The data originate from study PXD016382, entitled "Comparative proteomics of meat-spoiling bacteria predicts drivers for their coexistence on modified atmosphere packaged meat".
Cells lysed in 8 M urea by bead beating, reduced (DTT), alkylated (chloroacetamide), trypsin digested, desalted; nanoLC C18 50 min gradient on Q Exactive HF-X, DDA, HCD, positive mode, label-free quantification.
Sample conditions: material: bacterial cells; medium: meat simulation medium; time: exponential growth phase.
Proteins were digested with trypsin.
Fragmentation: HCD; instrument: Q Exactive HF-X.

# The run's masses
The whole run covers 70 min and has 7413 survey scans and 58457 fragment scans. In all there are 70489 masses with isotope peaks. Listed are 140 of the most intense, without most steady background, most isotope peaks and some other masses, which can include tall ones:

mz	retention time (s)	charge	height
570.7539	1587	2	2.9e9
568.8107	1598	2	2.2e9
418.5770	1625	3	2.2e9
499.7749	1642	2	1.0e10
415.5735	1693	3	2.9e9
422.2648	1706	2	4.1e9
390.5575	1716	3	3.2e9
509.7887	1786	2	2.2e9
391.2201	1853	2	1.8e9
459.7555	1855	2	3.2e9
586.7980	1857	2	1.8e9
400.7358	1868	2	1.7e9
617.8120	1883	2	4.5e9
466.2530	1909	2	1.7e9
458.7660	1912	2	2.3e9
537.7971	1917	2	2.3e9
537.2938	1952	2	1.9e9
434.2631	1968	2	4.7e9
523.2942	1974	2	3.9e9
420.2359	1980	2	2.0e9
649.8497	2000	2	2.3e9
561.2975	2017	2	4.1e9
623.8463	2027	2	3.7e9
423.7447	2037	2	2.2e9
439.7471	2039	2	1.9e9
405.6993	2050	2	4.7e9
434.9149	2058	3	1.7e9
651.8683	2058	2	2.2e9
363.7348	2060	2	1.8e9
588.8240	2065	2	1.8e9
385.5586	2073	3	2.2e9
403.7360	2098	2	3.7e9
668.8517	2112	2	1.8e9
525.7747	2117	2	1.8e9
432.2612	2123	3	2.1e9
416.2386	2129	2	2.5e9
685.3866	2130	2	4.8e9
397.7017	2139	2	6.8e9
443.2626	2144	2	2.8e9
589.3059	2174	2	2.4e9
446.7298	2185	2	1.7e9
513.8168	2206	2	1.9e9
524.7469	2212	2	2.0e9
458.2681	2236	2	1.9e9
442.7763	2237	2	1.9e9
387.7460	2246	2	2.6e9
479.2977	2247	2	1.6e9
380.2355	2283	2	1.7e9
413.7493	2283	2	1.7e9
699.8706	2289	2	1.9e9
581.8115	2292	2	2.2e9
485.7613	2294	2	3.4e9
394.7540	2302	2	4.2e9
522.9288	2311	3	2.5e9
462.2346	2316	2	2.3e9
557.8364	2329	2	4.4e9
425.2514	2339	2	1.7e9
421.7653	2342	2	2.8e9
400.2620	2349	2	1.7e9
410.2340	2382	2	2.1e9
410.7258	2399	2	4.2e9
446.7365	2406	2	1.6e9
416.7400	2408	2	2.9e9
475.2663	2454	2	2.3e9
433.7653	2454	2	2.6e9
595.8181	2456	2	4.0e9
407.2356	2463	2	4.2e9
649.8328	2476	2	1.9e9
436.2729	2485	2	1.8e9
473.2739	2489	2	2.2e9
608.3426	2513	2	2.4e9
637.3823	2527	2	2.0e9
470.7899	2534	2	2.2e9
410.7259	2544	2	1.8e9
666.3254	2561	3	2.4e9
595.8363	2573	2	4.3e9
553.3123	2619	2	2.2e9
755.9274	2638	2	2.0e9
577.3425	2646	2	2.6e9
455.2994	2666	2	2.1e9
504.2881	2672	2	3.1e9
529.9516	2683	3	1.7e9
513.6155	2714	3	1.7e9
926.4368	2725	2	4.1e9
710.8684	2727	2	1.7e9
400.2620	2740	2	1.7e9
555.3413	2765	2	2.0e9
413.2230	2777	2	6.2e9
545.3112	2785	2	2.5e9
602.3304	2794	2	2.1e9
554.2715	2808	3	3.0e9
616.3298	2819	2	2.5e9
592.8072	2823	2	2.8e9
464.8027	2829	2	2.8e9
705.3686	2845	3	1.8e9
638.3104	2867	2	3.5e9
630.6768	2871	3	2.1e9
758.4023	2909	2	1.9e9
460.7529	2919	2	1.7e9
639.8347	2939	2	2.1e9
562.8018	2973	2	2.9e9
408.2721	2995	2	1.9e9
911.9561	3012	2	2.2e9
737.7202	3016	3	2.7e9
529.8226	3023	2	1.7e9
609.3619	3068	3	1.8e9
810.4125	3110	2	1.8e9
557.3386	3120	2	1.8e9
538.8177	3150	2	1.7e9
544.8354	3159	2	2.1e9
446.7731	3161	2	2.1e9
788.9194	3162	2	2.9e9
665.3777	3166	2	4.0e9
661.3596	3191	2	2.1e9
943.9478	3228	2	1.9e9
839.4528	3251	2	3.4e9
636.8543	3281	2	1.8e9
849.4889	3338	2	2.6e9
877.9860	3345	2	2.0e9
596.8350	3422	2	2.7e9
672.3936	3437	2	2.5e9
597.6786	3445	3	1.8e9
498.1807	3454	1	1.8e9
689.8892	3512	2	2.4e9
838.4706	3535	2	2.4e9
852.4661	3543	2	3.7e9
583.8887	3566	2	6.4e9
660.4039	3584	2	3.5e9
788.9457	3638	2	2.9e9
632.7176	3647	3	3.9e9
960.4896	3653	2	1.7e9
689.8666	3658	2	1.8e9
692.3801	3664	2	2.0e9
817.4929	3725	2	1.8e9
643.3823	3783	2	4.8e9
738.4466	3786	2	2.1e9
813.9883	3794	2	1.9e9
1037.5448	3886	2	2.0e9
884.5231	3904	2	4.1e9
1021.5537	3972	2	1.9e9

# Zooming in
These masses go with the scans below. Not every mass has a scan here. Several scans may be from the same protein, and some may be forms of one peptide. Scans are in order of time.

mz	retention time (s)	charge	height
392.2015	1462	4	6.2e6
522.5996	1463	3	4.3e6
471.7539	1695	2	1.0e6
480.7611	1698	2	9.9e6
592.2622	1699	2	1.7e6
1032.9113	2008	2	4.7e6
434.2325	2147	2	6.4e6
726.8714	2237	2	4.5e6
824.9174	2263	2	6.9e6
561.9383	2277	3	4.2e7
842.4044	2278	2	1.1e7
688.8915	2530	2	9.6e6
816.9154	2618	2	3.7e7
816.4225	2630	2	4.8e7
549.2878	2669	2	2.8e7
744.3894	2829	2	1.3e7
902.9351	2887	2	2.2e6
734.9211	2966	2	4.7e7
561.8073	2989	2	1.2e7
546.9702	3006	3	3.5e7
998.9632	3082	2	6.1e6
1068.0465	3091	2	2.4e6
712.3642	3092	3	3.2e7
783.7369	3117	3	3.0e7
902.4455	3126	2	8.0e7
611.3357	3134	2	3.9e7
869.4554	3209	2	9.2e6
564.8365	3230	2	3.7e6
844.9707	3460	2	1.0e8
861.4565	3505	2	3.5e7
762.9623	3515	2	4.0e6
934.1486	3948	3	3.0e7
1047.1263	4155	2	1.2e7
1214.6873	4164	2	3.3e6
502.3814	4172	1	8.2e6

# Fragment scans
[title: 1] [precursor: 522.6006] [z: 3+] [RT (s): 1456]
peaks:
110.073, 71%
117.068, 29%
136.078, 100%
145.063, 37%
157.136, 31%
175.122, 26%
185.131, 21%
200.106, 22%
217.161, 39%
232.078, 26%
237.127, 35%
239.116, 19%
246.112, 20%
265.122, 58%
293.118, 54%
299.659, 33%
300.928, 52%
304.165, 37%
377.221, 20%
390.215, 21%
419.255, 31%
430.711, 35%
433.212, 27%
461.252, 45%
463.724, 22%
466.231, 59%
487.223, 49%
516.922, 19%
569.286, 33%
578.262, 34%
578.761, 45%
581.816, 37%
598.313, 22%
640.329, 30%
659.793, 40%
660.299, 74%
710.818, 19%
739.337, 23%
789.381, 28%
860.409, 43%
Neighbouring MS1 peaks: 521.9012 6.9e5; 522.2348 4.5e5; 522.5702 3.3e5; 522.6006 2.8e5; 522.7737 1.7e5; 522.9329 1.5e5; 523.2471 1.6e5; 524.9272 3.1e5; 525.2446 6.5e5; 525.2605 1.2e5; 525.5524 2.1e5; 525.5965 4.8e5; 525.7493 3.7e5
Likeliest peptide: AC(+57.02)ATHGVLSAHASQR
ID confidence: good, 90%
Other possibilities: -
From: Putative ribose-phosphate pyrophosphokinase (prs, A0A2X0S8N4)
Peak annotations: 110.073 (Imm-H); 461.252 (y4); 581.816 (y11++); 299.659 (y5++); 175.122 (y1); 232.078 (b2); 598.313 (y5); 390.215 (y3); 516.922 (p-NH3+++)

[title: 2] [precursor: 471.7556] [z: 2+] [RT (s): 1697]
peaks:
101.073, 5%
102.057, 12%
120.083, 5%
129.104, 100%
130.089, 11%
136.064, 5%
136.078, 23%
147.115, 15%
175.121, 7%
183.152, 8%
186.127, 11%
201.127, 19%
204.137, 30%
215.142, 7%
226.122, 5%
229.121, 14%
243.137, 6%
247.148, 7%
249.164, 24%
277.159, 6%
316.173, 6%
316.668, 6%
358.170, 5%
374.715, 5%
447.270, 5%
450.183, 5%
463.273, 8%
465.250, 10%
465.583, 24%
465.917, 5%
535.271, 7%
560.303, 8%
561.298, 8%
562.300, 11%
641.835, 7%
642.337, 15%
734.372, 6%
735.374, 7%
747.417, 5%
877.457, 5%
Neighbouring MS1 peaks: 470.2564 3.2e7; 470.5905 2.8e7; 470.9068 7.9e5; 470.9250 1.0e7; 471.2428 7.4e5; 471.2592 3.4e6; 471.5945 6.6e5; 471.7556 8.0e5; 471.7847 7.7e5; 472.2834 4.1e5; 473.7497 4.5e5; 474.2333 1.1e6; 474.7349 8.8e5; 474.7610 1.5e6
Likeliest peptide: no confident match

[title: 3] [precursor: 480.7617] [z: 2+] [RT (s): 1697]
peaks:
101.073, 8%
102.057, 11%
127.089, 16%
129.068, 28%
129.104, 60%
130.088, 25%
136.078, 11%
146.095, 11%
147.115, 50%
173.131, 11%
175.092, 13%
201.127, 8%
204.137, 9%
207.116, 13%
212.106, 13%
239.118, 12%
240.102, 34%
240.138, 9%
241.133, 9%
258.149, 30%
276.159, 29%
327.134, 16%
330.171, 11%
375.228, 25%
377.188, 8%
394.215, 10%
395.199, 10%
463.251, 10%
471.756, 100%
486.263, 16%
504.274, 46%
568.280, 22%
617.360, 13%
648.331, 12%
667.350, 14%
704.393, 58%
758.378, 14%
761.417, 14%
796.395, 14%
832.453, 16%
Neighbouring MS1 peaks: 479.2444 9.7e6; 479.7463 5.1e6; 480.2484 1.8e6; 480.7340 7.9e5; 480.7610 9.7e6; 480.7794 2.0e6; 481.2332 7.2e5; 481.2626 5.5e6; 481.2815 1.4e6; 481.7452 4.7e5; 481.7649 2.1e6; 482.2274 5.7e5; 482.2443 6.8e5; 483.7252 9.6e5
Likeliest peptide: QQSIEVEK
ID confidence: firm, 99%
Other possibilities: -
From: Pur operon repressor (purR, A0A1D2KF66)
Peak annotations: 471.756 (p-H2O++); 129.104 (y1-H2O); 704.393 (y6); 147.115 (y1); 504.274 (y4); 240.102 (b2-NH3); 258.149 (y2-H2O); 276.159 (y2); 130.088 (y1-NH3); 375.228 (y3); 568.280 (b5-H2O); 327.134 (b3-NH3); 486.263 (y4-H2O); 832.453 (y7); 796.395 (b7-H2O); 667.350 (b6-H2O); 617.360 (y5); 239.118 (b2-H2O); 330.171 (internal-SIE); 173.131 (internal-SI-CO); 102.057 (Imm-E); 101.073 (a1); 201.127 (internal-SI)

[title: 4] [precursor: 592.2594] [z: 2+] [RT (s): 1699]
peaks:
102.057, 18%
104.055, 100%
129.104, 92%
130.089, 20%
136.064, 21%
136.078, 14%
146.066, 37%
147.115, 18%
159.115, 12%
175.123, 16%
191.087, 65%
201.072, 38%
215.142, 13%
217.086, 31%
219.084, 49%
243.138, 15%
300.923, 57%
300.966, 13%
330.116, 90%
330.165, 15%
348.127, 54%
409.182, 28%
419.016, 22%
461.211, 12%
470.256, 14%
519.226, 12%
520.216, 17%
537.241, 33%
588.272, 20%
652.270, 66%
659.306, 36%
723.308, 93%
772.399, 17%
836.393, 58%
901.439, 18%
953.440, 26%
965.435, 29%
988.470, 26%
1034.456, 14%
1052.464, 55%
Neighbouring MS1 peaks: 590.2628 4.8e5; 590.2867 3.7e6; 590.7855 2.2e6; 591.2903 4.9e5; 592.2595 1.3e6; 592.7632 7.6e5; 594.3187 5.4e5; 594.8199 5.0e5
Likeliest peptide: MSELADQM(+15.99)DK
ID confidence: firm, 99%
Other possibilities: -
From: Phosphoglucosamine mutase (glmM, A0A1D2JTH2)
Peak annotations: 104.055 (Imm-M); 723.308 (y6); 129.104 (y1-H2O); 330.116 (b3-H2O); 652.270 (y5); 191.087 (a2); 836.393 (y7); 1052.464 (y9); 348.127 (b3); 219.084 (b2); 201.072 (b2-H2O); 659.306 (y6-CH4SO); 537.241 (y4); 217.086 (internal-SE); 965.435 (y8); 409.182 (y3); 988.470 (y9-CH4SO); 130.089 (y1-NH3); 588.272 (y5-CH4SO); 147.115 (y1); 901.439 (y8-CH4SO); 102.057 (Imm-E); 520.216 (y4-NH3); 772.399 (y7-CH4SO); 243.138 (internal-EL); 1034.456 (y9-H2O); 215.142 (internal-EL-CO); 519.226 (y4-H2O); 461.211 (b4)

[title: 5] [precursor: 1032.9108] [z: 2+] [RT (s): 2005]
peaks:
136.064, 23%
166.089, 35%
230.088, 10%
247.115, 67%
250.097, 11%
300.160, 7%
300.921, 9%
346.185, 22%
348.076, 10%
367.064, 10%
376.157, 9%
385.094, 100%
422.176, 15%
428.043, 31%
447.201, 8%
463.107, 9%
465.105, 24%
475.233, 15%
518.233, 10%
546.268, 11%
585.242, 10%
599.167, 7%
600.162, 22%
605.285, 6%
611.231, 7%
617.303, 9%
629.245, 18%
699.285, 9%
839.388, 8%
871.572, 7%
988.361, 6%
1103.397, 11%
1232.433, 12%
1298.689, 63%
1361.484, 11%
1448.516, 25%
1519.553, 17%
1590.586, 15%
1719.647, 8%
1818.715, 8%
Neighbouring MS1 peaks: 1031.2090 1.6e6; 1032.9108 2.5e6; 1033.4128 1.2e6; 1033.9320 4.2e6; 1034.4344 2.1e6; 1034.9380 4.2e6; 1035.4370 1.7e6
Likeliest peptide: VM(+15.99)VEAASEEDC(+57.02)ENYC(+57.02)DK
ID confidence: firm, 99%
Other possibilities: -
From: Phosphoglucosamine mutase (glmM, A0A1D2JTH2)
Peak annotations: 247.115 (b2); 1448.516 (y11); 346.185 (b3); 1519.553 (y12); 422.176 (y3); 475.233 (b4); 1590.586 (y13); 1232.433 (y9); 1361.484 (y10); 546.268 (b5); 1103.397 (y8); 585.242 (y4); 699.285 (y5); 376.157 (internal-M(+15.99)VE); 617.303 (b6); 1719.647 (y14); 1818.715 (y15); 300.160 (internal-VEA); 988.361 (y7)

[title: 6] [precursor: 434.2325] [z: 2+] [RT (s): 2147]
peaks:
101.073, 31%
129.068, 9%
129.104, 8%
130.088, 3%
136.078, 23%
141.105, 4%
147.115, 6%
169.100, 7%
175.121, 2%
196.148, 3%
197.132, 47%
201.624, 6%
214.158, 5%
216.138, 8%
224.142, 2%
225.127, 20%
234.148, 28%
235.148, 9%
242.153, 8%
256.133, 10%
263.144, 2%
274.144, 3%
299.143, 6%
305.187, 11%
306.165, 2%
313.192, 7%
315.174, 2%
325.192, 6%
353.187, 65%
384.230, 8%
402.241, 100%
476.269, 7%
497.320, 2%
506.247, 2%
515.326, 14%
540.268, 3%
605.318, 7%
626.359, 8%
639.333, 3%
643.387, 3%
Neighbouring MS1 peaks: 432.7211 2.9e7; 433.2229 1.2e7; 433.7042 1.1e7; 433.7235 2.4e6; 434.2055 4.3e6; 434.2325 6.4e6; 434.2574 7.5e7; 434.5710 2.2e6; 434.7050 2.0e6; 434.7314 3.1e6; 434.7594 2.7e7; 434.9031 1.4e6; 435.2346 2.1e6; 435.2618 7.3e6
Likeliest peptide: YVVAEMR
ID confidence: good, 90%
Other possibilities: -
From: Phosphoglucosamine mutase (glmM, A0A1D2JTH2)
Peak annotations: 136.078 (Imm-Y); 235.148 (a2); 605.318 (y5); 506.247 (y4); 175.121 (y1); 263.144 (b2); 306.165 (y2)

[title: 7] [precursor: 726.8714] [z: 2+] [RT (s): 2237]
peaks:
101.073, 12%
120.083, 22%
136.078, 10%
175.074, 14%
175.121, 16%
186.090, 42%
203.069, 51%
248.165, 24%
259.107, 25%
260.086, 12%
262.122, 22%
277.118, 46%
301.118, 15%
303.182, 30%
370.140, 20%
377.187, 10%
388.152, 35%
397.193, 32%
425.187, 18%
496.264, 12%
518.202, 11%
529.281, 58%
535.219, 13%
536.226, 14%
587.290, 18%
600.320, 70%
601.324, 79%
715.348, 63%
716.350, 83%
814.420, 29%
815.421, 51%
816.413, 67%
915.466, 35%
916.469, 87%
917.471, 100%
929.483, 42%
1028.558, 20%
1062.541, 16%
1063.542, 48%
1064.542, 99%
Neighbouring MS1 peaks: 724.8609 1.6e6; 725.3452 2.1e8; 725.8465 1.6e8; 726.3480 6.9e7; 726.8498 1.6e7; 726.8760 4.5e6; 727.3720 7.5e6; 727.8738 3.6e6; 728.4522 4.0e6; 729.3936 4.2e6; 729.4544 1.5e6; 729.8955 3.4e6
Likeliest peptide: FGGYVLTQHSDTK
ID confidence: firm, 99%
Other possibilities: -
From: Phosphoglucosamine mutase (glmM, A0A1D2JTH2)
Peak annotations: 715.348 (y6); 929.483 (y8); 397.193 (a4); 248.165 (y2); 120.083 (Imm-F); 262.122 (b3); 1028.558 (y9); 587.290 (y5); 425.187 (b4); 101.073 (Imm-Q); 136.078 (Imm-Y)
Likely co-fragmented peptide: SDGQFTVDAPEQR (2+), giving 175.121 (y1); 203.069 (b2); 303.182 (y2); 388.152 (b4); 529.281 (y4); 535.219 (b5); 600.320 (y5); 814.420 (y7); 915.466 (y8); 1062.541 (y9)

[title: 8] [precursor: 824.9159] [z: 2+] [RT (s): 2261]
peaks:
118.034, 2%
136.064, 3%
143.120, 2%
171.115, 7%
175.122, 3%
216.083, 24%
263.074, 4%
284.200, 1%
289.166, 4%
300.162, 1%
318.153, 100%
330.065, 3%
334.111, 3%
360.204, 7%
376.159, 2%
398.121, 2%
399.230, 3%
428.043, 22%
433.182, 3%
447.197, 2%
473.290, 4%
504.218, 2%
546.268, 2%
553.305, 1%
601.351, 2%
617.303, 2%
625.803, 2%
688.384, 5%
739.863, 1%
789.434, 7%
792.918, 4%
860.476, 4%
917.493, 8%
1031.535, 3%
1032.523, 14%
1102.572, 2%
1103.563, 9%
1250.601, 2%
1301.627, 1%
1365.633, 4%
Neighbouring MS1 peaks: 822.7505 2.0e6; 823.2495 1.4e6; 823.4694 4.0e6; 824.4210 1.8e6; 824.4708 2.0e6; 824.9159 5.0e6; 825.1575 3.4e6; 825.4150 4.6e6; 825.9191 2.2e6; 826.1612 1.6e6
Likeliest peptide: VAIDM(+15.99)AN(+0.98)GATSQLANR
ID confidence: firm, 99%
Other possibilities: -
From: Phosphoglucosamine mutase (glmM, A0A1D2JTH2)
Peak annotations: 1032.523 (y10); 1103.563 (y11); 917.493 (y9); 789.434 (y7); 360.204 (y3); 171.115 (b2); 688.384 (y6); 289.166 (y2); 473.290 (y4); 792.918 (p-CH4SO++); 860.476 (y8); 1365.633 (y13); 399.230 (b4); 334.111 (internal-DM(+15.99)A); 175.122 (y1); 1250.601 (y12); 376.159 (internal-IDM(+15.99)); 601.351 (y5); 143.120 (a2); 617.303 (b6); 447.197 (internal-AIDM(+15.99)); 546.268 (b5); 625.803 (y12++); 553.305 (b6-CH4SO); 739.863 (y14++); 1301.627 (y13-CH4SO); 300.162 (internal-AID); 284.200 (b3)

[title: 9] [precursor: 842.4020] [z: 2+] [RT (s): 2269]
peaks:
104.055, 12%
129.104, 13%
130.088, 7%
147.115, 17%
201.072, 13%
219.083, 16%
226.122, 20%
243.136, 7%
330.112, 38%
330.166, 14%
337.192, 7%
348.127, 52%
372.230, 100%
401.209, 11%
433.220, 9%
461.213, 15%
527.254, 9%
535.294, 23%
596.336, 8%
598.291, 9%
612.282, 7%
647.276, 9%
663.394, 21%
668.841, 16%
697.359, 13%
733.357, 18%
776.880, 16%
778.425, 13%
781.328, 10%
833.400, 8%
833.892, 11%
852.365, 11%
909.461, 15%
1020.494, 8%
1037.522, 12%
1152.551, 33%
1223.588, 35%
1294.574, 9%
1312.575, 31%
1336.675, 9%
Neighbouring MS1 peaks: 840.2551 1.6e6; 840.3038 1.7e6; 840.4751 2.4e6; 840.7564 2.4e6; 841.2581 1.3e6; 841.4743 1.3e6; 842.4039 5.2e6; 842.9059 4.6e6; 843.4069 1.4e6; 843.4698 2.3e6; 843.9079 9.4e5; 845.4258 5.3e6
Compared with scan 4, this peptide measures about 500.29 Da heavier. Recurring here: scan 4's b2, b3, b4 and y1. Shifted by that mass: that scan's y3 to 909.461 (y7 here), y4 to 1037.522 (y8 here), y5 to 1152.551 (y9 here), y6 to 1223.588 (y10 here), y7 to 1336.675 (y11 here).
Likeliest peptide: MSELADQMDKYPQK
ID confidence: firm, 99%
Other possibilities: -
From: Phosphoglucosamine mutase (glmM, A0A1D2JTH2)
Peak annotations: 372.230 (y3); 348.127 (b3); 330.112 (b3-H2O); 1223.588 (y10); 1152.551 (y9); 1312.575 (b11); 535.294 (y4); 663.394 (y5); 226.122 (internal-PQ); 733.357 (y12++); 147.115 (y1); 776.880 (y13++); 668.841 (y11++); 219.083 (b2); 461.213 (b4); 909.461 (y7); 129.104 (y1-H2O); 778.425 (y6); 201.072 (b2-H2O); 104.055 (Imm-M); 1037.522 (y8); 401.209 (internal-SELA); 833.892 (p-NH3++); 433.220 (a4); 647.276 (b6); 1336.675 (y11); 833.400 (p-H2O++); 1020.494 (y8-NH3); 243.136 (internal-EL); 130.088 (y1-NH3)

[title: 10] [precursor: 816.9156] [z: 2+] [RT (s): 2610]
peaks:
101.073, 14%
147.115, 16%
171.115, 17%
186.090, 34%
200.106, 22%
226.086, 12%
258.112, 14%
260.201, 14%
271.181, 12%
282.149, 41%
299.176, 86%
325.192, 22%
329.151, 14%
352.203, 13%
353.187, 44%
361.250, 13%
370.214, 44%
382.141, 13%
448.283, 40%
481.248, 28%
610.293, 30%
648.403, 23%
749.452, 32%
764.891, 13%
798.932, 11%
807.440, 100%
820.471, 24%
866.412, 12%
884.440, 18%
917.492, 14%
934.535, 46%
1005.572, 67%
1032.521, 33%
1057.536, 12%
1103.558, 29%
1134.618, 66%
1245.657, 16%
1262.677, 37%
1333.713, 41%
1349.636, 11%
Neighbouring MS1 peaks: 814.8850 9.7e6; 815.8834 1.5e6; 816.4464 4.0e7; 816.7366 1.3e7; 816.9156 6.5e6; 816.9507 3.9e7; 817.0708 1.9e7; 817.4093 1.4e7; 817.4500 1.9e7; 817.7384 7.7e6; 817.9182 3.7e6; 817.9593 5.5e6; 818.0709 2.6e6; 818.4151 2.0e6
Against scan 8, the neutral mass is about 16.00 Da lighter. Recurring here: that scan's b2, y9, y10 and y11. Moved by the same mass: that scan's y13 to 1349.636.
Likeliest peptide: VAIDMAN(+0.98)GATSQLANR
ID confidence: good, 85%
Other possibilities: other [speculative, 15%]
From: Phosphoglucosamine mutase (glmM, A0A1D2JTH2)
Peak annotations: 1032.521 (y10); 1103.558 (y11); 171.115 (b2); 101.073 (Imm-Q); 917.492 (y9); 1349.636 (y13)

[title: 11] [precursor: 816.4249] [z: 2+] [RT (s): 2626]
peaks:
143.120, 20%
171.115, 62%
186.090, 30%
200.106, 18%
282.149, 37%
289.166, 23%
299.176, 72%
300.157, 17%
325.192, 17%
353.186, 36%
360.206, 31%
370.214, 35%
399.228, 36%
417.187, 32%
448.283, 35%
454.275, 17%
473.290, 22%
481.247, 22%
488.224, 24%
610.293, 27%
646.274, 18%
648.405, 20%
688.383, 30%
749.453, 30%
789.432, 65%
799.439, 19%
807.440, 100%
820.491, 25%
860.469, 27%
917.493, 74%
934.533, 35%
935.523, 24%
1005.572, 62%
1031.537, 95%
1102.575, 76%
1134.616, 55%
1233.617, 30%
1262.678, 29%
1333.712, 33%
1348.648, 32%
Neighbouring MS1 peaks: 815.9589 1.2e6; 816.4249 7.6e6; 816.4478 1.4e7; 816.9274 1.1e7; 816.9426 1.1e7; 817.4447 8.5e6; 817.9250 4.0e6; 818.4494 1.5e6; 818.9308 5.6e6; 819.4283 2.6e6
Compared with scan 10, this peptide measures about 0.98 Da lighter. Shared peaks include that scan's b2 and y9. Moved by the same mass: that scan's y10 to 1031.537, y11 to 1102.575, y13 to 1348.648.
Likeliest peptide: VAIDMANGATSQLANR
ID confidence: firm, 99%
Other possibilities: -
From: Phosphoglucosamine mutase (glmM, A0A1D2JTH2)
Peak annotations: 1031.537 (y10); 1102.575 (y11); 917.493 (y9); 789.432 (y7); 171.115 (b2); 399.228 (b4); 1348.648 (y13); 360.206 (y3); 1233.617 (y12); 688.383 (y6); 860.469 (y8); 289.166 (y2); 473.290 (y4); 143.120 (a2)
Likely co-fragmented peptide: QGLAQEANATSISTLK (2+), giving 186.090 (b2); 299.176 (b3); 370.214 (b4); 448.283 (y4); 648.405 (y6); 749.453 (y7); 820.491 (y8); 934.533 (y9); 1005.572 (y10); 1134.616 (y11); 1262.678 (y12); 1333.712 (y13)

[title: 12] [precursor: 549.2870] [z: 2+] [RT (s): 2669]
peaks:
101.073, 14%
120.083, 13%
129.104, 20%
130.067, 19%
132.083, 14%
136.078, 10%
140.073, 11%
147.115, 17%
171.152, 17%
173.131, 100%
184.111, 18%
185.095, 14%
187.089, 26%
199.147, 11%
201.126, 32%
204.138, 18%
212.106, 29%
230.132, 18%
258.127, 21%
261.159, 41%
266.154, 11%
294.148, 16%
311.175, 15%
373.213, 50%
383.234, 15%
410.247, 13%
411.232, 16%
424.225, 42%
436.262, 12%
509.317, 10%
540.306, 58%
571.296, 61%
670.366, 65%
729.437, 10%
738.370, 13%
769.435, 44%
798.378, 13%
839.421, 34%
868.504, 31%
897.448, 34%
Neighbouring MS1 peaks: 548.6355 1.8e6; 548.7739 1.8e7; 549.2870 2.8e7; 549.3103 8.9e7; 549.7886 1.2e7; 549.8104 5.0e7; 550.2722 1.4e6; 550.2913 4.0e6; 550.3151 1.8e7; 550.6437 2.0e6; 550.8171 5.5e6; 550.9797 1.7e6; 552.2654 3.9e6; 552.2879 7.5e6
Likeliest peptide: TVVDYFPEK
ID confidence: firm, 99%
Other possibilities: -
From: tRNA (Adenine(22)-N(1))-methyltransferase (trmK, A0A1D2KNF6)
Peak annotations: 173.131 (a2); 373.213 (y3); 897.448 (y7); 201.126 (b2); 129.104 (y1-H2O); 147.115 (y1); 798.378 (y6); 120.083 (Imm-F); 136.078 (Imm-Y)
Likely co-fragmented peptide: QTVVVFYGGK (2+), giving 204.138 (y2); 261.159 (y3); 424.225 (y4); 571.296 (y5); 670.366 (y6); 769.435 (y7); 868.504 (y8)

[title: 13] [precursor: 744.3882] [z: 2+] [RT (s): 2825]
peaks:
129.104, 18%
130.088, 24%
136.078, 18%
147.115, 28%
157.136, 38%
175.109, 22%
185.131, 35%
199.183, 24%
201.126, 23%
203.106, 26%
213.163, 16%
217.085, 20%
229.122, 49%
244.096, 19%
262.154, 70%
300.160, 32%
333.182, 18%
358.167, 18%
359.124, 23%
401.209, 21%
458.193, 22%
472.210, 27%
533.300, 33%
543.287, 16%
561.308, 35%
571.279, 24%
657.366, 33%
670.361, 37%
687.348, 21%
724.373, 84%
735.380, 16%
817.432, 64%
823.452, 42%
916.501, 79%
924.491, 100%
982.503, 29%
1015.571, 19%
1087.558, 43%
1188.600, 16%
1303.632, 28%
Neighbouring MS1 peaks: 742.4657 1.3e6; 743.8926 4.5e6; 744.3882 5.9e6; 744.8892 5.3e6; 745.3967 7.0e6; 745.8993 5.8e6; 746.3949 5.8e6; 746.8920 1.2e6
Likeliest peptide: LADTYTVYAIDSR
ID confidence: good, 90%
Other possibilities: -
From: Alpha/beta hydrolase (CNY62_02330, A0A1D2LP73)
Peak annotations: 924.491 (y8); 724.373 (y6); 262.154 (y2); 1087.558 (y9); 157.136 (a2); 561.308 (y5); 185.131 (b2); 300.160 (b3); 1303.632 (y11); 201.126 (internal-TV); 401.209 (b4); 217.085 (internal-DT); 136.078 (Imm-Y); 1188.600 (y10); 735.380 (p-H2O++)
Likely co-fragmented peptide: IDENVVFHSLGEK (2+), giving 147.115 (y1); 229.122 (b2); 333.182 (y3); 358.167 (b3); 472.210 (b4); 533.300 (y5); 571.279 (b5); 670.361 (y6); 817.432 (y7); 916.501 (y8); 1015.571 (y9)

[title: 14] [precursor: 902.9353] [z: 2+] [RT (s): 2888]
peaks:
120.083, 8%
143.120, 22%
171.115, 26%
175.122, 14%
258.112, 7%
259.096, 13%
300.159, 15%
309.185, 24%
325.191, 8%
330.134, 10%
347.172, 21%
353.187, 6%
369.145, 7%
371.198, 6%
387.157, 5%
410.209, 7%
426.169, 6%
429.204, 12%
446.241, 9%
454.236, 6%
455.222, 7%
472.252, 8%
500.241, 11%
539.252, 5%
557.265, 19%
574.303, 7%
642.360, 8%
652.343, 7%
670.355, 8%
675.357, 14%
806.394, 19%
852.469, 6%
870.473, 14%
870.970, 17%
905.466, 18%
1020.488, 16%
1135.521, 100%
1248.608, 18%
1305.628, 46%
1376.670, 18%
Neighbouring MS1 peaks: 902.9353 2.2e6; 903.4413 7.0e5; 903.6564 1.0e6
Likeliest peptide: GLEEAGIN(+0.98)DVMTQVGDR
ID confidence: firm, 99%
Other possibilities: -
From: Phosphoglucosamine mutase (glmM, A0A1D2JTH2)
Peak annotations: 1135.521 (y10); 1305.628 (y12); 171.115 (b2); 143.120 (a2); 347.172 (y3); 806.394 (y7); 557.265 (b6); 1248.608 (y11); 905.466 (y8); 1376.670 (y13); 1020.488 (y9); 300.159 (b3); 675.357 (y6); 175.122 (y1); 259.096 (internal-EE); 429.204 (b4); 500.241 (b5); 330.134 (internal-EEA); 446.241 (y4); 642.360 (a7); 670.355 (b7); 652.343 (b7-H2O); 258.112 (internal-EAG); 574.303 (y5); 371.198 (internal-EAGI); 387.157 (internal-EEAG); 539.252 (b6-H2O)

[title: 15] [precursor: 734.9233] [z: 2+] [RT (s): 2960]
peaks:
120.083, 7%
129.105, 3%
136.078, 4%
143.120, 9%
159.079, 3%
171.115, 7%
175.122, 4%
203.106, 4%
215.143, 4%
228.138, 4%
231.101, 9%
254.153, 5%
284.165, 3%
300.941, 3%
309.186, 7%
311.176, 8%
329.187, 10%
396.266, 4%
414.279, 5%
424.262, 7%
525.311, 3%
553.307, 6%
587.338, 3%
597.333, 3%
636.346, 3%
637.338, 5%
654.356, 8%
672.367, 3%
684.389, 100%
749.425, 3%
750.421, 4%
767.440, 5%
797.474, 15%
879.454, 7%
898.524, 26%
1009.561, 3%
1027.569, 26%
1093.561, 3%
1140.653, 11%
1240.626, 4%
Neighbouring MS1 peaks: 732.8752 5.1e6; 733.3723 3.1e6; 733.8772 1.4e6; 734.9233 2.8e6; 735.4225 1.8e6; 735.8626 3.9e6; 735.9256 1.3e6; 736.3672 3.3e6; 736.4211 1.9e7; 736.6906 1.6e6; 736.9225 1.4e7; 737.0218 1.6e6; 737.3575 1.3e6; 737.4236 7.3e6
Likeliest peptide: GIGTLETLPGAAGGVR
ID confidence: firm, 99%
Other possibilities: -
From: Pur operon repressor (purR, A0A1D2KF66)
Peak annotations: 684.389 (y8); 898.524 (y10); 1027.569 (y11); 797.474 (y9); 1140.653 (y12); 329.187 (b4); 143.120 (a2); 231.101 (internal-ET); 311.176 (b4-H2O); 654.356 (b7-H2O); 424.262 (b5-H2O); 171.115 (b2); 553.307 (b6-H2O); 767.440 (b8-H2O); 203.106 (internal-ET-CO); 228.138 (b3); 175.122 (y1); 215.143 (internal-TL); 587.338 (y7); 672.367 (b7); 1009.561 (y11-H2O); 159.079 (internal-GT)

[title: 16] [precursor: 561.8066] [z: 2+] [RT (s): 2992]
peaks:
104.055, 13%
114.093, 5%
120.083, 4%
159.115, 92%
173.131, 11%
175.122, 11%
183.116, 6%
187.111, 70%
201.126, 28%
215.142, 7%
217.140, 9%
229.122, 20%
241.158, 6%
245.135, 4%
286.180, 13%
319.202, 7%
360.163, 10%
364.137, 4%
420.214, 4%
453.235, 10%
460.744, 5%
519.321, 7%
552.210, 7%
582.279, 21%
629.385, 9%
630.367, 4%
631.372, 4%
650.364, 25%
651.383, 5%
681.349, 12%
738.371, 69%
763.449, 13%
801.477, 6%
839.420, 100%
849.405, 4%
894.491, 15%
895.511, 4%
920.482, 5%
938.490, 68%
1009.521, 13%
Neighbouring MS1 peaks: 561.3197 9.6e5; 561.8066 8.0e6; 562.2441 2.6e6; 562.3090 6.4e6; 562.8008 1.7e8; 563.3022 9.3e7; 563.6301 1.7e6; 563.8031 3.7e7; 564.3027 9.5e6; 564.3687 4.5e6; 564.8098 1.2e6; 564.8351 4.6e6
Likeliest peptide: IDMIMTVATK
ID confidence: firm, 99%
Other possibilities: -
From: Pur operon repressor (purR, A0A1D2KF66)
Peak annotations: 201.126 (a2); 650.364 (y6); 229.122 (b2); 894.491 (y8); 1009.521 (y9); 763.449 (y7); 104.055 (Imm-M); 360.163 (b3); 319.202 (y3); 519.321 (y5)
Likely co-fragmented peptide: SVVTGVEMFR (2+), giving 175.122 (y1); 187.111 (b2); 286.180 (b3); 453.235 (y3); 582.279 (y4); 681.349 (y5); 738.371 (y6); 839.420 (y7); 938.490 (y8)

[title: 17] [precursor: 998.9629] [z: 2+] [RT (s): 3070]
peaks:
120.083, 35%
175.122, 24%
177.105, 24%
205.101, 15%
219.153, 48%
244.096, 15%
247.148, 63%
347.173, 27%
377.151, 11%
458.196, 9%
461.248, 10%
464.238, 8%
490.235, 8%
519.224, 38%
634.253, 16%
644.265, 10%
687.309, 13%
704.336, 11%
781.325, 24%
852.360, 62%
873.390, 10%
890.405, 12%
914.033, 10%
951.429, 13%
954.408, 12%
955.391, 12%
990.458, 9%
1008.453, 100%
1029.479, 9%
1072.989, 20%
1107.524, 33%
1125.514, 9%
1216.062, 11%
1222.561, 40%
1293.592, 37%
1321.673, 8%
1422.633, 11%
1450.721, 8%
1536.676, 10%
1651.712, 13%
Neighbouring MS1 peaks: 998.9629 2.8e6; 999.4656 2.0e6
Likeliest peptide: FVVDNEADVGVAFDGDGDR
ID confidence: firm, 99%
Other possibilities: -
From: Phosphoglucosamine mutase (glmM, A0A1D2JTH2)
Peak annotations: 1008.453 (y10); 247.148 (b2); 852.360 (y8); 219.153 (a2); 1222.561 (y12); 519.224 (y5); 1293.592 (y13); 120.083 (Imm-F); 1107.524 (y11); 347.173 (y3); 781.325 (y7); 175.122 (y1); 634.253 (y6); 244.096 (internal-NE); 687.309 (b6-NH3); 951.429 (y9); 1651.712 (y16); 890.405 (b8); 704.336 (b6); 1422.633 (y14); 461.248 (b4); 1536.676 (y15); 990.458 (p-NH3++); 458.196 (internal-VDNE)

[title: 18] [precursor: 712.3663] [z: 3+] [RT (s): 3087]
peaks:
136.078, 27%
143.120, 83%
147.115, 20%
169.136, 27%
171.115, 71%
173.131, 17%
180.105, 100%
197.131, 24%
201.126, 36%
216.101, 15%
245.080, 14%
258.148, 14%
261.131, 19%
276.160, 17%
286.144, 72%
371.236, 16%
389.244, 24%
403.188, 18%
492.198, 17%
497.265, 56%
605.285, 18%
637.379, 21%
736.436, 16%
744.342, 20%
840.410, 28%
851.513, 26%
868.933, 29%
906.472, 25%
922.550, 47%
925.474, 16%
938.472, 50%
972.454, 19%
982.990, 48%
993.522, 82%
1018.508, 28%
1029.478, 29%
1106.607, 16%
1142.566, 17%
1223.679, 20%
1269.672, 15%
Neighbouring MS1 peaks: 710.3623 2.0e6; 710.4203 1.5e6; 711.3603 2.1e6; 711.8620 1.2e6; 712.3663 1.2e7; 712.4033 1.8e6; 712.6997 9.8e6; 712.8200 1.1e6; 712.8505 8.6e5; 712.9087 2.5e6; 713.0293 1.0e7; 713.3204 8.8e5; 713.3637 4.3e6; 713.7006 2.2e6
Likeliest peptide: VADIGSDHAYLPC(+57.02)YAIIEK
ID confidence: firm, 99%
Other possibilities: -
From: tRNA (Adenine(22)-N(1))-methyltransferase (trmK, A0A1D2KNF6)
Peak annotations: 143.120 (a2); 993.522 (y8); 286.144 (b3); 171.115 (b2); 497.265 (y8++); 982.990 (y17++); 1029.478 (b10); 868.933 (y15++); 1018.508 (y18++); 136.078 (Imm-Y); 389.244 (y3); 147.115 (y1); 605.285 (internal-PC(+57.02)YAI); 1142.566 (b11); 276.160 (y2); 492.198 (internal-PC(+57.02)YA); 371.236 (y3-H2O); 925.474 (y16++); 736.436 (y6); 1106.607 (y9); 1269.672 (y10); 258.148 (a3)
Likely co-fragmented peptide: VTSDVATLSIVYR (2+), giving 201.126 (b2); 403.188 (b4); 637.379 (y5); 851.513 (y7); 922.550 (y8); 1223.679 (y11)

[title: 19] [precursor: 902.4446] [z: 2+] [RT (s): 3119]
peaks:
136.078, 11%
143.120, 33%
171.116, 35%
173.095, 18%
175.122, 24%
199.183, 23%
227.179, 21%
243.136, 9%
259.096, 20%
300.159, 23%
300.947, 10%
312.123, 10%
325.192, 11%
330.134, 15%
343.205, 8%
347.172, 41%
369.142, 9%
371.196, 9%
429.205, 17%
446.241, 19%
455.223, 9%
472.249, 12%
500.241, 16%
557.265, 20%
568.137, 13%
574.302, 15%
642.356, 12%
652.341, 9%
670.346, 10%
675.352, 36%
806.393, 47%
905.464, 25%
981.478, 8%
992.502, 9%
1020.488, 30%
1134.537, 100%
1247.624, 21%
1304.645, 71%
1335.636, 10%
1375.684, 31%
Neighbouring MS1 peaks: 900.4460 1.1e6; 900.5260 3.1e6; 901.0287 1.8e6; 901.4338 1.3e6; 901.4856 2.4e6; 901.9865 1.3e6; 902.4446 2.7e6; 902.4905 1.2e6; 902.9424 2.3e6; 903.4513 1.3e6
Compared with scan 14, this peptide measures about 0.98 Da lighter. Recurring here: scan 14's y1, y3, y4, y5, y6, y7, y8 and y9. Shifted by that mass: scan 14's y10 to 1134.537, y11 to 1247.624, y12 to 1304.645, y13 to 1375.684.
Likeliest peptide: GLEEAGINDVMTQVGDR
ID confidence: firm, 99%
Other possibilities: -
From: Phosphoglucosamine mutase (glmM, A0A1D2JTH2)
Peak annotations: 1134.537 (y10); 1304.645 (y12); 806.393 (y7); 347.172 (y3); 675.352 (y6); 171.116 (b2); 143.120 (a2); 1375.684 (y13); 1020.488 (y9); 905.464 (y8); 175.122 (y1); 300.159 (b3); 1247.624 (y11); 259.096 (internal-EE); 557.265 (b6); 446.241 (y4); 429.205 (b4); 500.241 (b5); 330.134 (internal-EEA); 574.302 (y5); 472.249 (a5); 642.356 (a7); 670.346 (b7); 312.123 (internal-EEA-H2O); 652.341 (b7-H2O); 243.136 (internal-LE); 371.196 (internal-EAGI)

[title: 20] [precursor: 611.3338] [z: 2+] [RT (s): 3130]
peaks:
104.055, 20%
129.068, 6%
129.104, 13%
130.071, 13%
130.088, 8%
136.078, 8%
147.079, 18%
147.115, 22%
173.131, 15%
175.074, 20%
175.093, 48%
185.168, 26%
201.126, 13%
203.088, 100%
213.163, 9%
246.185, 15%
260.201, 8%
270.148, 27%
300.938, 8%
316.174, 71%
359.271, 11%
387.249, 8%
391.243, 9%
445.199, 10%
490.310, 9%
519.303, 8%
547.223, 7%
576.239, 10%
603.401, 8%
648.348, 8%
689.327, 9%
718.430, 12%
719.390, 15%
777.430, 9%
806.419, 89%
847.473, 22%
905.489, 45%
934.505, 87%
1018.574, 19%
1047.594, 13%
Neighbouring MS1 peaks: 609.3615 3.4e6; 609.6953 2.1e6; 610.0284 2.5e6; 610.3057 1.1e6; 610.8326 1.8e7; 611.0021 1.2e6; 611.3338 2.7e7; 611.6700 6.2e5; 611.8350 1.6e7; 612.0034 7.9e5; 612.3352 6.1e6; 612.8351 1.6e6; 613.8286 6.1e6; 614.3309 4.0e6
Likeliest peptide: SSISEDLMIVK
ID confidence: firm, 99%
Other possibilities: -
From: Pur operon repressor (purR, A0A1D2KF66)
Peak annotations: 934.505 (y8); 270.148 (b3-H2O); 147.115 (y1); 847.473 (y7); 104.055 (Imm-M); 175.074 (b2); 147.079 (a2); 246.185 (y2); 129.104 (y1-H2O); 1047.594 (y9); 718.430 (y6); 359.271 (y3); 445.199 (internal-ISED); 490.310 (y4); 603.401 (y5); 130.088 (y1-NH3)
Likely co-fragmented peptide: MALVSAEQMLK (2+), giving 203.088 (b2); 260.201 (y2); 316.174 (b3); 391.243 (y3); 519.303 (y4); 648.348 (y5); 719.390 (y6); 806.419 (y7); 905.489 (y8); 1018.574 (y9)

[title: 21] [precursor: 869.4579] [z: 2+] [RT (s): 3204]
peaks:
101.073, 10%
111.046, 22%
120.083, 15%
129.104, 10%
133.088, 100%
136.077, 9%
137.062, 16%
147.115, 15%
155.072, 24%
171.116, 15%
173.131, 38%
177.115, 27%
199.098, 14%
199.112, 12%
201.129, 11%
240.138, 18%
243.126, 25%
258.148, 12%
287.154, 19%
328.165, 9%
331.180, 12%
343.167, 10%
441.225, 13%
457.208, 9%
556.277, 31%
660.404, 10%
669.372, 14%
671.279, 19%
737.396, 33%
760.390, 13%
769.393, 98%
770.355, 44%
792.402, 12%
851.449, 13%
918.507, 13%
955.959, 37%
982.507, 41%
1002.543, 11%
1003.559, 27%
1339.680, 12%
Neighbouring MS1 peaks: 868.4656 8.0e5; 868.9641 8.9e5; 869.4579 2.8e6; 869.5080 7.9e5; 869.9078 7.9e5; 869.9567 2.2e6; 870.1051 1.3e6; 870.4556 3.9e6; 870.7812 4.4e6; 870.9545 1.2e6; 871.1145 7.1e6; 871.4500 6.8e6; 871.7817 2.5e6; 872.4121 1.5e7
Likeliest peptide: SLPTGSNVLVVDDFM(+15.99)K
ID confidence: good, 90%
Other possibilities: -
From: Pur operon repressor (purR, A0A1D2KF66)
Peak annotations: 769.393 (y14++); 770.355 (y6); 982.507 (y8); 173.131 (a2); 737.396 (y14-CH4SO++); 556.277 (internal-PTGSNV); 671.279 (y5); 147.115 (y1); 120.083 (Imm-F); 441.225 (y3); 918.507 (y8-CH4SO); 760.390 (y14-H2O++); 1339.680 (y12); 201.129 (b2); 129.104 (y1-H2O); 343.167 (internal-PTGS); 457.208 (internal-PTGSN)

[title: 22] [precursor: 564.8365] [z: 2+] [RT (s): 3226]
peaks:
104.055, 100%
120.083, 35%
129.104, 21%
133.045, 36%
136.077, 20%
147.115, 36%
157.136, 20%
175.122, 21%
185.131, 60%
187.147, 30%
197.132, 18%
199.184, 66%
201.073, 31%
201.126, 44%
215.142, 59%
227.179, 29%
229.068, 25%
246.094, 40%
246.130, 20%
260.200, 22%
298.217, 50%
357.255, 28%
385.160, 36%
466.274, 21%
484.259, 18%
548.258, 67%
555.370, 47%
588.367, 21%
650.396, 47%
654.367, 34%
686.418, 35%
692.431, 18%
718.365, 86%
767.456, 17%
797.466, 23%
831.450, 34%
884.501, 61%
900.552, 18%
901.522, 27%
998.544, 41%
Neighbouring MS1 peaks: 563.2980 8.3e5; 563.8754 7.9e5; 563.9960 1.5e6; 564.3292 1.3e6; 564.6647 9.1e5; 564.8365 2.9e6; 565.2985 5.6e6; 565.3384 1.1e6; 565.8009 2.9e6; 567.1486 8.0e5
Likeliest peptide: LALLGIPM(+15.99)ER
ID confidence: firm, 99%
Other possibilities: -
From: Alpha/beta hydrolase (CNY62_02330, A0A1D2LP73)
Peak annotations: 104.055 (Imm-M); 718.365 (y6); 548.258 (y4); 185.131 (b2); 298.217 (b3); 998.544 (y9-NH3); 831.450 (y7); 654.367 (y6-CH4SO); 175.122 (y1); 157.136 (a2); 484.259 (y4-CH4SO); 767.456 (y7-CH4SO)

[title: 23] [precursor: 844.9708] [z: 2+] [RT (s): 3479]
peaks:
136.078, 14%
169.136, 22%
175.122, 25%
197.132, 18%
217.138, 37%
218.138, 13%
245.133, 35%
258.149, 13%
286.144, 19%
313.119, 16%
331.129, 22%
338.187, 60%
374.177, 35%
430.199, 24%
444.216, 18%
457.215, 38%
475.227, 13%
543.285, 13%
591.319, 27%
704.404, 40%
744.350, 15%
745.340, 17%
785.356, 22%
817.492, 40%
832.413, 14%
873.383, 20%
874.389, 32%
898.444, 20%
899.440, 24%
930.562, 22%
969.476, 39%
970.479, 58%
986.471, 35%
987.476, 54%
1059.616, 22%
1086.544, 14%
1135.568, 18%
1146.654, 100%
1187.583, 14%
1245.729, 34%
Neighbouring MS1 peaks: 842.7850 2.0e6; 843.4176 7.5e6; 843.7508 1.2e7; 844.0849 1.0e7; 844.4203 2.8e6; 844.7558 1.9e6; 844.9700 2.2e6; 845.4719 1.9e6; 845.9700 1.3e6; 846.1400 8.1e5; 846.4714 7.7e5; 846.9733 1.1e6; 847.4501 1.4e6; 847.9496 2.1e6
Likeliest peptide: IGDSAVSELILTDTVR
ID confidence: firm, 99%
Other possibilities: -
From: Putative ribose-phosphate pyrophosphokinase (prs, A0A2X0S8N4)
Peak annotations: 1146.654 (y10); 704.404 (y6); 817.492 (y7); 1245.729 (y11); 591.319 (y5); 175.122 (y1); 331.129 (internal-GDSA); 1059.616 (y9); 286.144 (b3); 444.216 (b5); 258.149 (a3); 543.285 (b6)

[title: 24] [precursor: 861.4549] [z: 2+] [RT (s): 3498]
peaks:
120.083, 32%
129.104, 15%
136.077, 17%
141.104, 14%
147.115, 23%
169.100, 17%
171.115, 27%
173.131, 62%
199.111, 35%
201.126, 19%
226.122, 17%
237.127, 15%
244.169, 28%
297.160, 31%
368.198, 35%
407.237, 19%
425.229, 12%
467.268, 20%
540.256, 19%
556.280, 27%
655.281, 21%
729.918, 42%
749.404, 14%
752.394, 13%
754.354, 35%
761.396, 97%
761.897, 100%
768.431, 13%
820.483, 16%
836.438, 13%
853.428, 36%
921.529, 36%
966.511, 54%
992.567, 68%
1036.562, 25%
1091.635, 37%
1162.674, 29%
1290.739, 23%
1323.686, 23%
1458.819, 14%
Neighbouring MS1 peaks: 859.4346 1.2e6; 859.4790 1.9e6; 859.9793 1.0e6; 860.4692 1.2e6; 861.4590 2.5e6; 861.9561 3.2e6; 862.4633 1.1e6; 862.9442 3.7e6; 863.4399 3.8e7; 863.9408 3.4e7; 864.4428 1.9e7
Relative to scan 21, the neutral mass is about 16.01 Da lighter. The peaks in common include scan 21's b2 and y1. Moved by the same mass: that scan's y3 to 425.229, y5 to 655.281, y6 to 754.354, y8 to 966.511, y12 to 1323.686.
Likeliest peptide: SLPTGSNVLVVDDFMK
ID confidence: firm, 99%
Other possibilities: -
From: Pur operon repressor (purR, A0A1D2KF66)
Peak annotations: 761.897 (y14++ M+1); 761.396 (y14++); 173.131 (a2); 966.511 (y8); 853.428 (y7); 754.354 (y6); 120.083 (Imm-F); 556.280 (internal-PTGSNV); 1323.686 (y12); 147.115 (y1); 655.281 (y5); 540.256 (y4); 201.126 (b2); 129.104 (y1-H2O); 752.394 (y14-H2O++); 425.229 (y3)
Likely co-fragmented peptide: YTPAGAAVATFTLAVNR (2+), giving 820.483 (y7); 921.529 (y8); 992.567 (y9); 1091.635 (y10); 1162.674 (y11); 1290.739 (y13); 1458.819 (y15)

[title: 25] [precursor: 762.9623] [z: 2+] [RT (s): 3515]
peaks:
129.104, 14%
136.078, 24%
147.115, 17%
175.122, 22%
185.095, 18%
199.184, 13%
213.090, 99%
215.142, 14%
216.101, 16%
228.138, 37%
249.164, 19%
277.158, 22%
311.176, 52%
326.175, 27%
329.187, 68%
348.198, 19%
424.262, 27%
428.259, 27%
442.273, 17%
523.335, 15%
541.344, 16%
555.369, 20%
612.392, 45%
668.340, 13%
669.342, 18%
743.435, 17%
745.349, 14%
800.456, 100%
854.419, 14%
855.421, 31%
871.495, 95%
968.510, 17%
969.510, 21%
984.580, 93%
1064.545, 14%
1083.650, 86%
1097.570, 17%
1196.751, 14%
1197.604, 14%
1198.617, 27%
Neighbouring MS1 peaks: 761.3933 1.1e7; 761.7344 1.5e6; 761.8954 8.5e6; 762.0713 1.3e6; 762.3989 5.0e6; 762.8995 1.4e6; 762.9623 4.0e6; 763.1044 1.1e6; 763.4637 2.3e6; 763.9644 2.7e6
Likeliest peptide: INTIVIAGMGGPLIR
ID confidence: firm, 99%
Other possibilities: -
From: tRNA (Adenine(22)-N(1))-methyltransferase (trmK, A0A1D2KNF6)
Peak annotations: 800.456 (y8); 871.495 (y9); 984.580 (y10); 1083.650 (y11); 329.187 (b3); 311.176 (b3-H2O); 612.392 (y6); 228.138 (b2); 428.259 (internal-NTIV); 424.262 (b4-H2O); 175.122 (y1); 555.369 (y5); 442.273 (b4); 743.435 (y7); 541.344 (b5); 216.101 (internal-NT); 523.335 (b5-H2O); 215.142 (internal-TI)

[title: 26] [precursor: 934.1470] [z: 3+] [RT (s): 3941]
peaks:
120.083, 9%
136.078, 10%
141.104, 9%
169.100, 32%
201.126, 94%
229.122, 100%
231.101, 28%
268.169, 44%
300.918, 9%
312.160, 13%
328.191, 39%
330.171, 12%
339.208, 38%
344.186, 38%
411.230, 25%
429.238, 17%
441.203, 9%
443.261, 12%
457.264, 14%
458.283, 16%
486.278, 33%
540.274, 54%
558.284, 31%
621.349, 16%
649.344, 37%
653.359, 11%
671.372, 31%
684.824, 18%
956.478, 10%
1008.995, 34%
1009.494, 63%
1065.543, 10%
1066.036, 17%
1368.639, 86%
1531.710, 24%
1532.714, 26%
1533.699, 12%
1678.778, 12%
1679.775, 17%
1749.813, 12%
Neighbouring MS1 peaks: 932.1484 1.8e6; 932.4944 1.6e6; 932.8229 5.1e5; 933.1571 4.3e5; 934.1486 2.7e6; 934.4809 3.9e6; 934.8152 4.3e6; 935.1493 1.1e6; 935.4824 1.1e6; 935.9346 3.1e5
Likeliest peptide: DIVTEILPAVAFYPAEDYHQAFYK
ID confidence: good, 90%
Other possibilities: -
From: Peptide methionine sulfoxide reductase MsrA (msrA, A0A1D2LAT7)
Peak annotations: 229.122 (b2); 201.126 (a2); 1368.639 (y11); 1009.494 (y17++ M+1); 540.274 (b5-H2O); 268.169 (internal-PAV); 328.191 (b3); 344.186 (internal-TEI); 339.208 (internal-PAVA); 649.344 (internal-PAVAFY); 1008.995 (y17++); 486.278 (internal-PAVAF); 169.100 (internal-PA); 558.284 (b5); 671.372 (b6); 231.101 (internal-TE); 1532.714 (y12 M+1); 411.230 (b4-H2O); 1531.710 (y12); 684.824 (y11++); 429.238 (b4); 1679.775 (y13 M+1); 1066.036 (y18++ M+1); 312.160 (internal-VTE-H2O); 1678.778 (y13); 1749.813 (y14); 330.171 (internal-VTE); 653.359 (b6-H2O); 956.478 (y7); 136.078 (Imm-Y); 1065.543 (y18++); 120.083 (Imm-F); 141.104 (internal-PA-CO)

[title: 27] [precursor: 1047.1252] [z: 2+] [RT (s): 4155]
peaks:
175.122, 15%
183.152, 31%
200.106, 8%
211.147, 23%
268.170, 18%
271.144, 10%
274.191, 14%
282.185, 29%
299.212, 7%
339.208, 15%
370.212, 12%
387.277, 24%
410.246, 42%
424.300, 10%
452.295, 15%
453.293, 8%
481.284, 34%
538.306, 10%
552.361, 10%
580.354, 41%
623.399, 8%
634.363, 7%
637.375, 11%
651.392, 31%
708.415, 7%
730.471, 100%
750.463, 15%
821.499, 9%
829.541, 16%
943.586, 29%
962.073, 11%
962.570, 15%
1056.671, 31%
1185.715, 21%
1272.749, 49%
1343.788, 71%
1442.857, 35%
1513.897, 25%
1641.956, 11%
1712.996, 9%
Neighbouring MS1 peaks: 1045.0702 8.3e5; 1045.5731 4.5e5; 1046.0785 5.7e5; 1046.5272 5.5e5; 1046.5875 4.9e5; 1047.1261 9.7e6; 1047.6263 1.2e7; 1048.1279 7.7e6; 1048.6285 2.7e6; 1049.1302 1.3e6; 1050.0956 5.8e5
Likeliest peptide: GIPIAQAVASELNVPFVIVR
ID confidence: firm, 99%
Other possibilities: -
From: Pur operon repressor (purR, A0A1D2KF66)
Peak annotations: 730.471 (y6); 1343.788 (y12); 1272.749 (y11); 410.246 (internal-PIAQ); 580.354 (b6); 1442.857 (y13); 481.284 (internal-PIAQA); 1056.671 (y9); 651.392 (b7); 183.152 (internal-IP-CO); 282.185 (internal-PIA); 943.586 (y8); 1513.897 (y14); 387.277 (y3); 211.147 (internal-IP); 1185.715 (y10); 268.170 (b3); 829.541 (y7); 452.295 (b5); 962.570 (y18++ M+1); 175.122 (y1); 750.463 (b8); 274.191 (y2); 370.212 (internal-AQAV); 1641.956 (y15); 962.073 (y18++); 424.300 (a5); 552.361 (a6); 271.144 (internal-AQA); 821.499 (b9); 1712.996 (y16); 623.399 (a7); 200.106 (internal-AQ); 634.363 (b7-NH3)

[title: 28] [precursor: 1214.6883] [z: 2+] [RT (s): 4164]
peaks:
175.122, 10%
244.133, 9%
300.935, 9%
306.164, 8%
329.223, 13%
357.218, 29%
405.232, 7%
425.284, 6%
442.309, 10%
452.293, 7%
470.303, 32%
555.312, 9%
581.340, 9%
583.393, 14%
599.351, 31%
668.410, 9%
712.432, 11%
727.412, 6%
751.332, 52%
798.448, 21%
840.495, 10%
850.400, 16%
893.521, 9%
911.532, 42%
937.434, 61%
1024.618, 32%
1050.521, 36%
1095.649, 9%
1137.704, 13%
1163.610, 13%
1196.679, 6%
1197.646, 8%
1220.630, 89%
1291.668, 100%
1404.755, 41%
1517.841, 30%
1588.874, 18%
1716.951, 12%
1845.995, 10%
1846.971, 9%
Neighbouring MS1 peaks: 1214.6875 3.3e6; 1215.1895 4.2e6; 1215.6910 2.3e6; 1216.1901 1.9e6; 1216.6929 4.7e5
Likeliest peptide: ISGVLLEQALIAGLISVGC(+57.02)EVMR
ID confidence: firm, 99%
Other possibilities: -
From: Phosphoglucosamine mutase (glmM, A0A1D2JTH2)
Peak annotations: 1291.668 (y12); 1220.630 (y11); 937.434 (y8); 751.332 (y6); 911.532 (b9); 1404.755 (y13); 1050.521 (y9); 470.303 (b5); 1024.618 (b10); 1517.841 (y14); 357.218 (b4); 1588.874 (y15); 850.400 (y7); 583.393 (b6); 329.223 (a4); 1163.610 (y10); 1137.704 (b11); 1716.951 (y16); 712.432 (b7); 840.495 (b8); 1845.995 (y17); 442.309 (a5); 175.122 (y1); 244.133 (internal-SGV); 893.521 (b9-H2O); 306.164 (y2); 405.232 (y3); 452.293 (b5-H2O)

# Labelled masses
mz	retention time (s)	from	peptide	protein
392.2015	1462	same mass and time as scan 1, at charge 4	AC(+57.02)ATHGVLSAHASQR	prs
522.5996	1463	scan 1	AC(+57.02)ATHGVLSAHASQR	prs
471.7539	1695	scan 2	not assigned	-
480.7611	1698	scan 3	QQSIEVEK	purR
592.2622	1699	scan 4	MSELADQM(+15.99)DK	glmM
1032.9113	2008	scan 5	VM(+15.99)VEAASEEDC(+57.02)ENYC(+57.02)DK	glmM
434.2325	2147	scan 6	YVVAEMR	glmM
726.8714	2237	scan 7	FGGYVLTQHSDTK	glmM
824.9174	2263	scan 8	VAIDM(+15.99)AN(+0.98)GATSQLANR	glmM
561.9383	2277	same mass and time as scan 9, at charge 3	MSELADQMDKYPQK	glmM
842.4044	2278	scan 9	MSELADQMDKYPQK	glmM
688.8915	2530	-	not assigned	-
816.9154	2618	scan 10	VAIDMAN(+0.98)GATSQLANR	glmM
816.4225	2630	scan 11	VAIDMANGATSQLANR	glmM
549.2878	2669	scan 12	TVVDYFPEK	trmK
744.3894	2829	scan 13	LADTYTVYAIDSR	Alpha/beta hydrolase (A0A1D2LP73)
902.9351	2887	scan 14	GLEEAGIN(+0.98)DVMTQVGDR	glmM
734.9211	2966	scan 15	GIGTLETLPGAAGGVR	purR
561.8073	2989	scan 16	IDMIMTVATK	purR
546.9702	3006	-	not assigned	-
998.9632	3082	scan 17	FVVDNEADVGVAFDGDGDR	glmM
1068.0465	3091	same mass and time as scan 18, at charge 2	VADIGSDHAYLPC(+57.02)YAIIEK	trmK
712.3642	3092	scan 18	VADIGSDHAYLPC(+57.02)YAIIEK	trmK
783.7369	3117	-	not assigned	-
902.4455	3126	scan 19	GLEEAGINDVMTQVGDR	glmM
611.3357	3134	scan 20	SSISEDLMIVK	purR
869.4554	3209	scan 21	SLPTGSNVLVVDDFM(+15.99)K	purR
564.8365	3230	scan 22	LALLGIPM(+15.99)ER	Alpha/beta hydrolase (A0A1D2LP73)
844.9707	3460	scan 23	IGDSAVSELILTDTVR	prs
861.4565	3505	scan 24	SLPTGSNVLVVDDFMK	purR
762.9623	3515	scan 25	INTIVIAGMGGPLIR	trmK
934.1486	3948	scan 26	DIVTEILPAVAFYPAEDYHQAFYK	msrA
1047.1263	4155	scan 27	GIPIAQAVASELNVPFVIVR	purR
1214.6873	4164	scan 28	ISGVLLEQALIAGLISVGC(+57.02)EVMR	glmM
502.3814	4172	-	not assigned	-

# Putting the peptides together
- Scans 1 and 23: 2 peptides of Putative ribose-phosphate pyrophosphokinase (prs, A0A2X0S8N4). These scans cover residues 249-279 of its 312 residues.
- Scans 3, 15, 16, 20, 21, 24 and 27: 6 peptides of Pur operon repressor (purR, A0A1D2KF66). These scans cover residues 38-48, 55-70, 131-160, 192-207 and 259-266 of its 277 residues.
- Scans 4, 5, 6, 7, 8, 9, 10, 11, 14, 17, 19 and 28: 9 peptides of Phosphoglucosamine mutase (glmM, A0A1D2JTH2). These scans cover residues 29-41, 53-75, 178-193, 229-247, 295-318, 361-374 and 422-438 of its 449 residues.
- Scans 12, 18 and 25: 3 peptides of tRNA (Adenine(22)-N(1))-methyltransferase (trmK, A0A1D2KNF6). These scans cover residues 12-20, 23-41 and 89-103 of its 233 residues.
- Scans 13 and 22: 2 peptides of Alpha/beta hydrolase (CNY62_02330, A0A1D2LP73). These scans cover residues 41-53 and 100-109 of its 217 residues.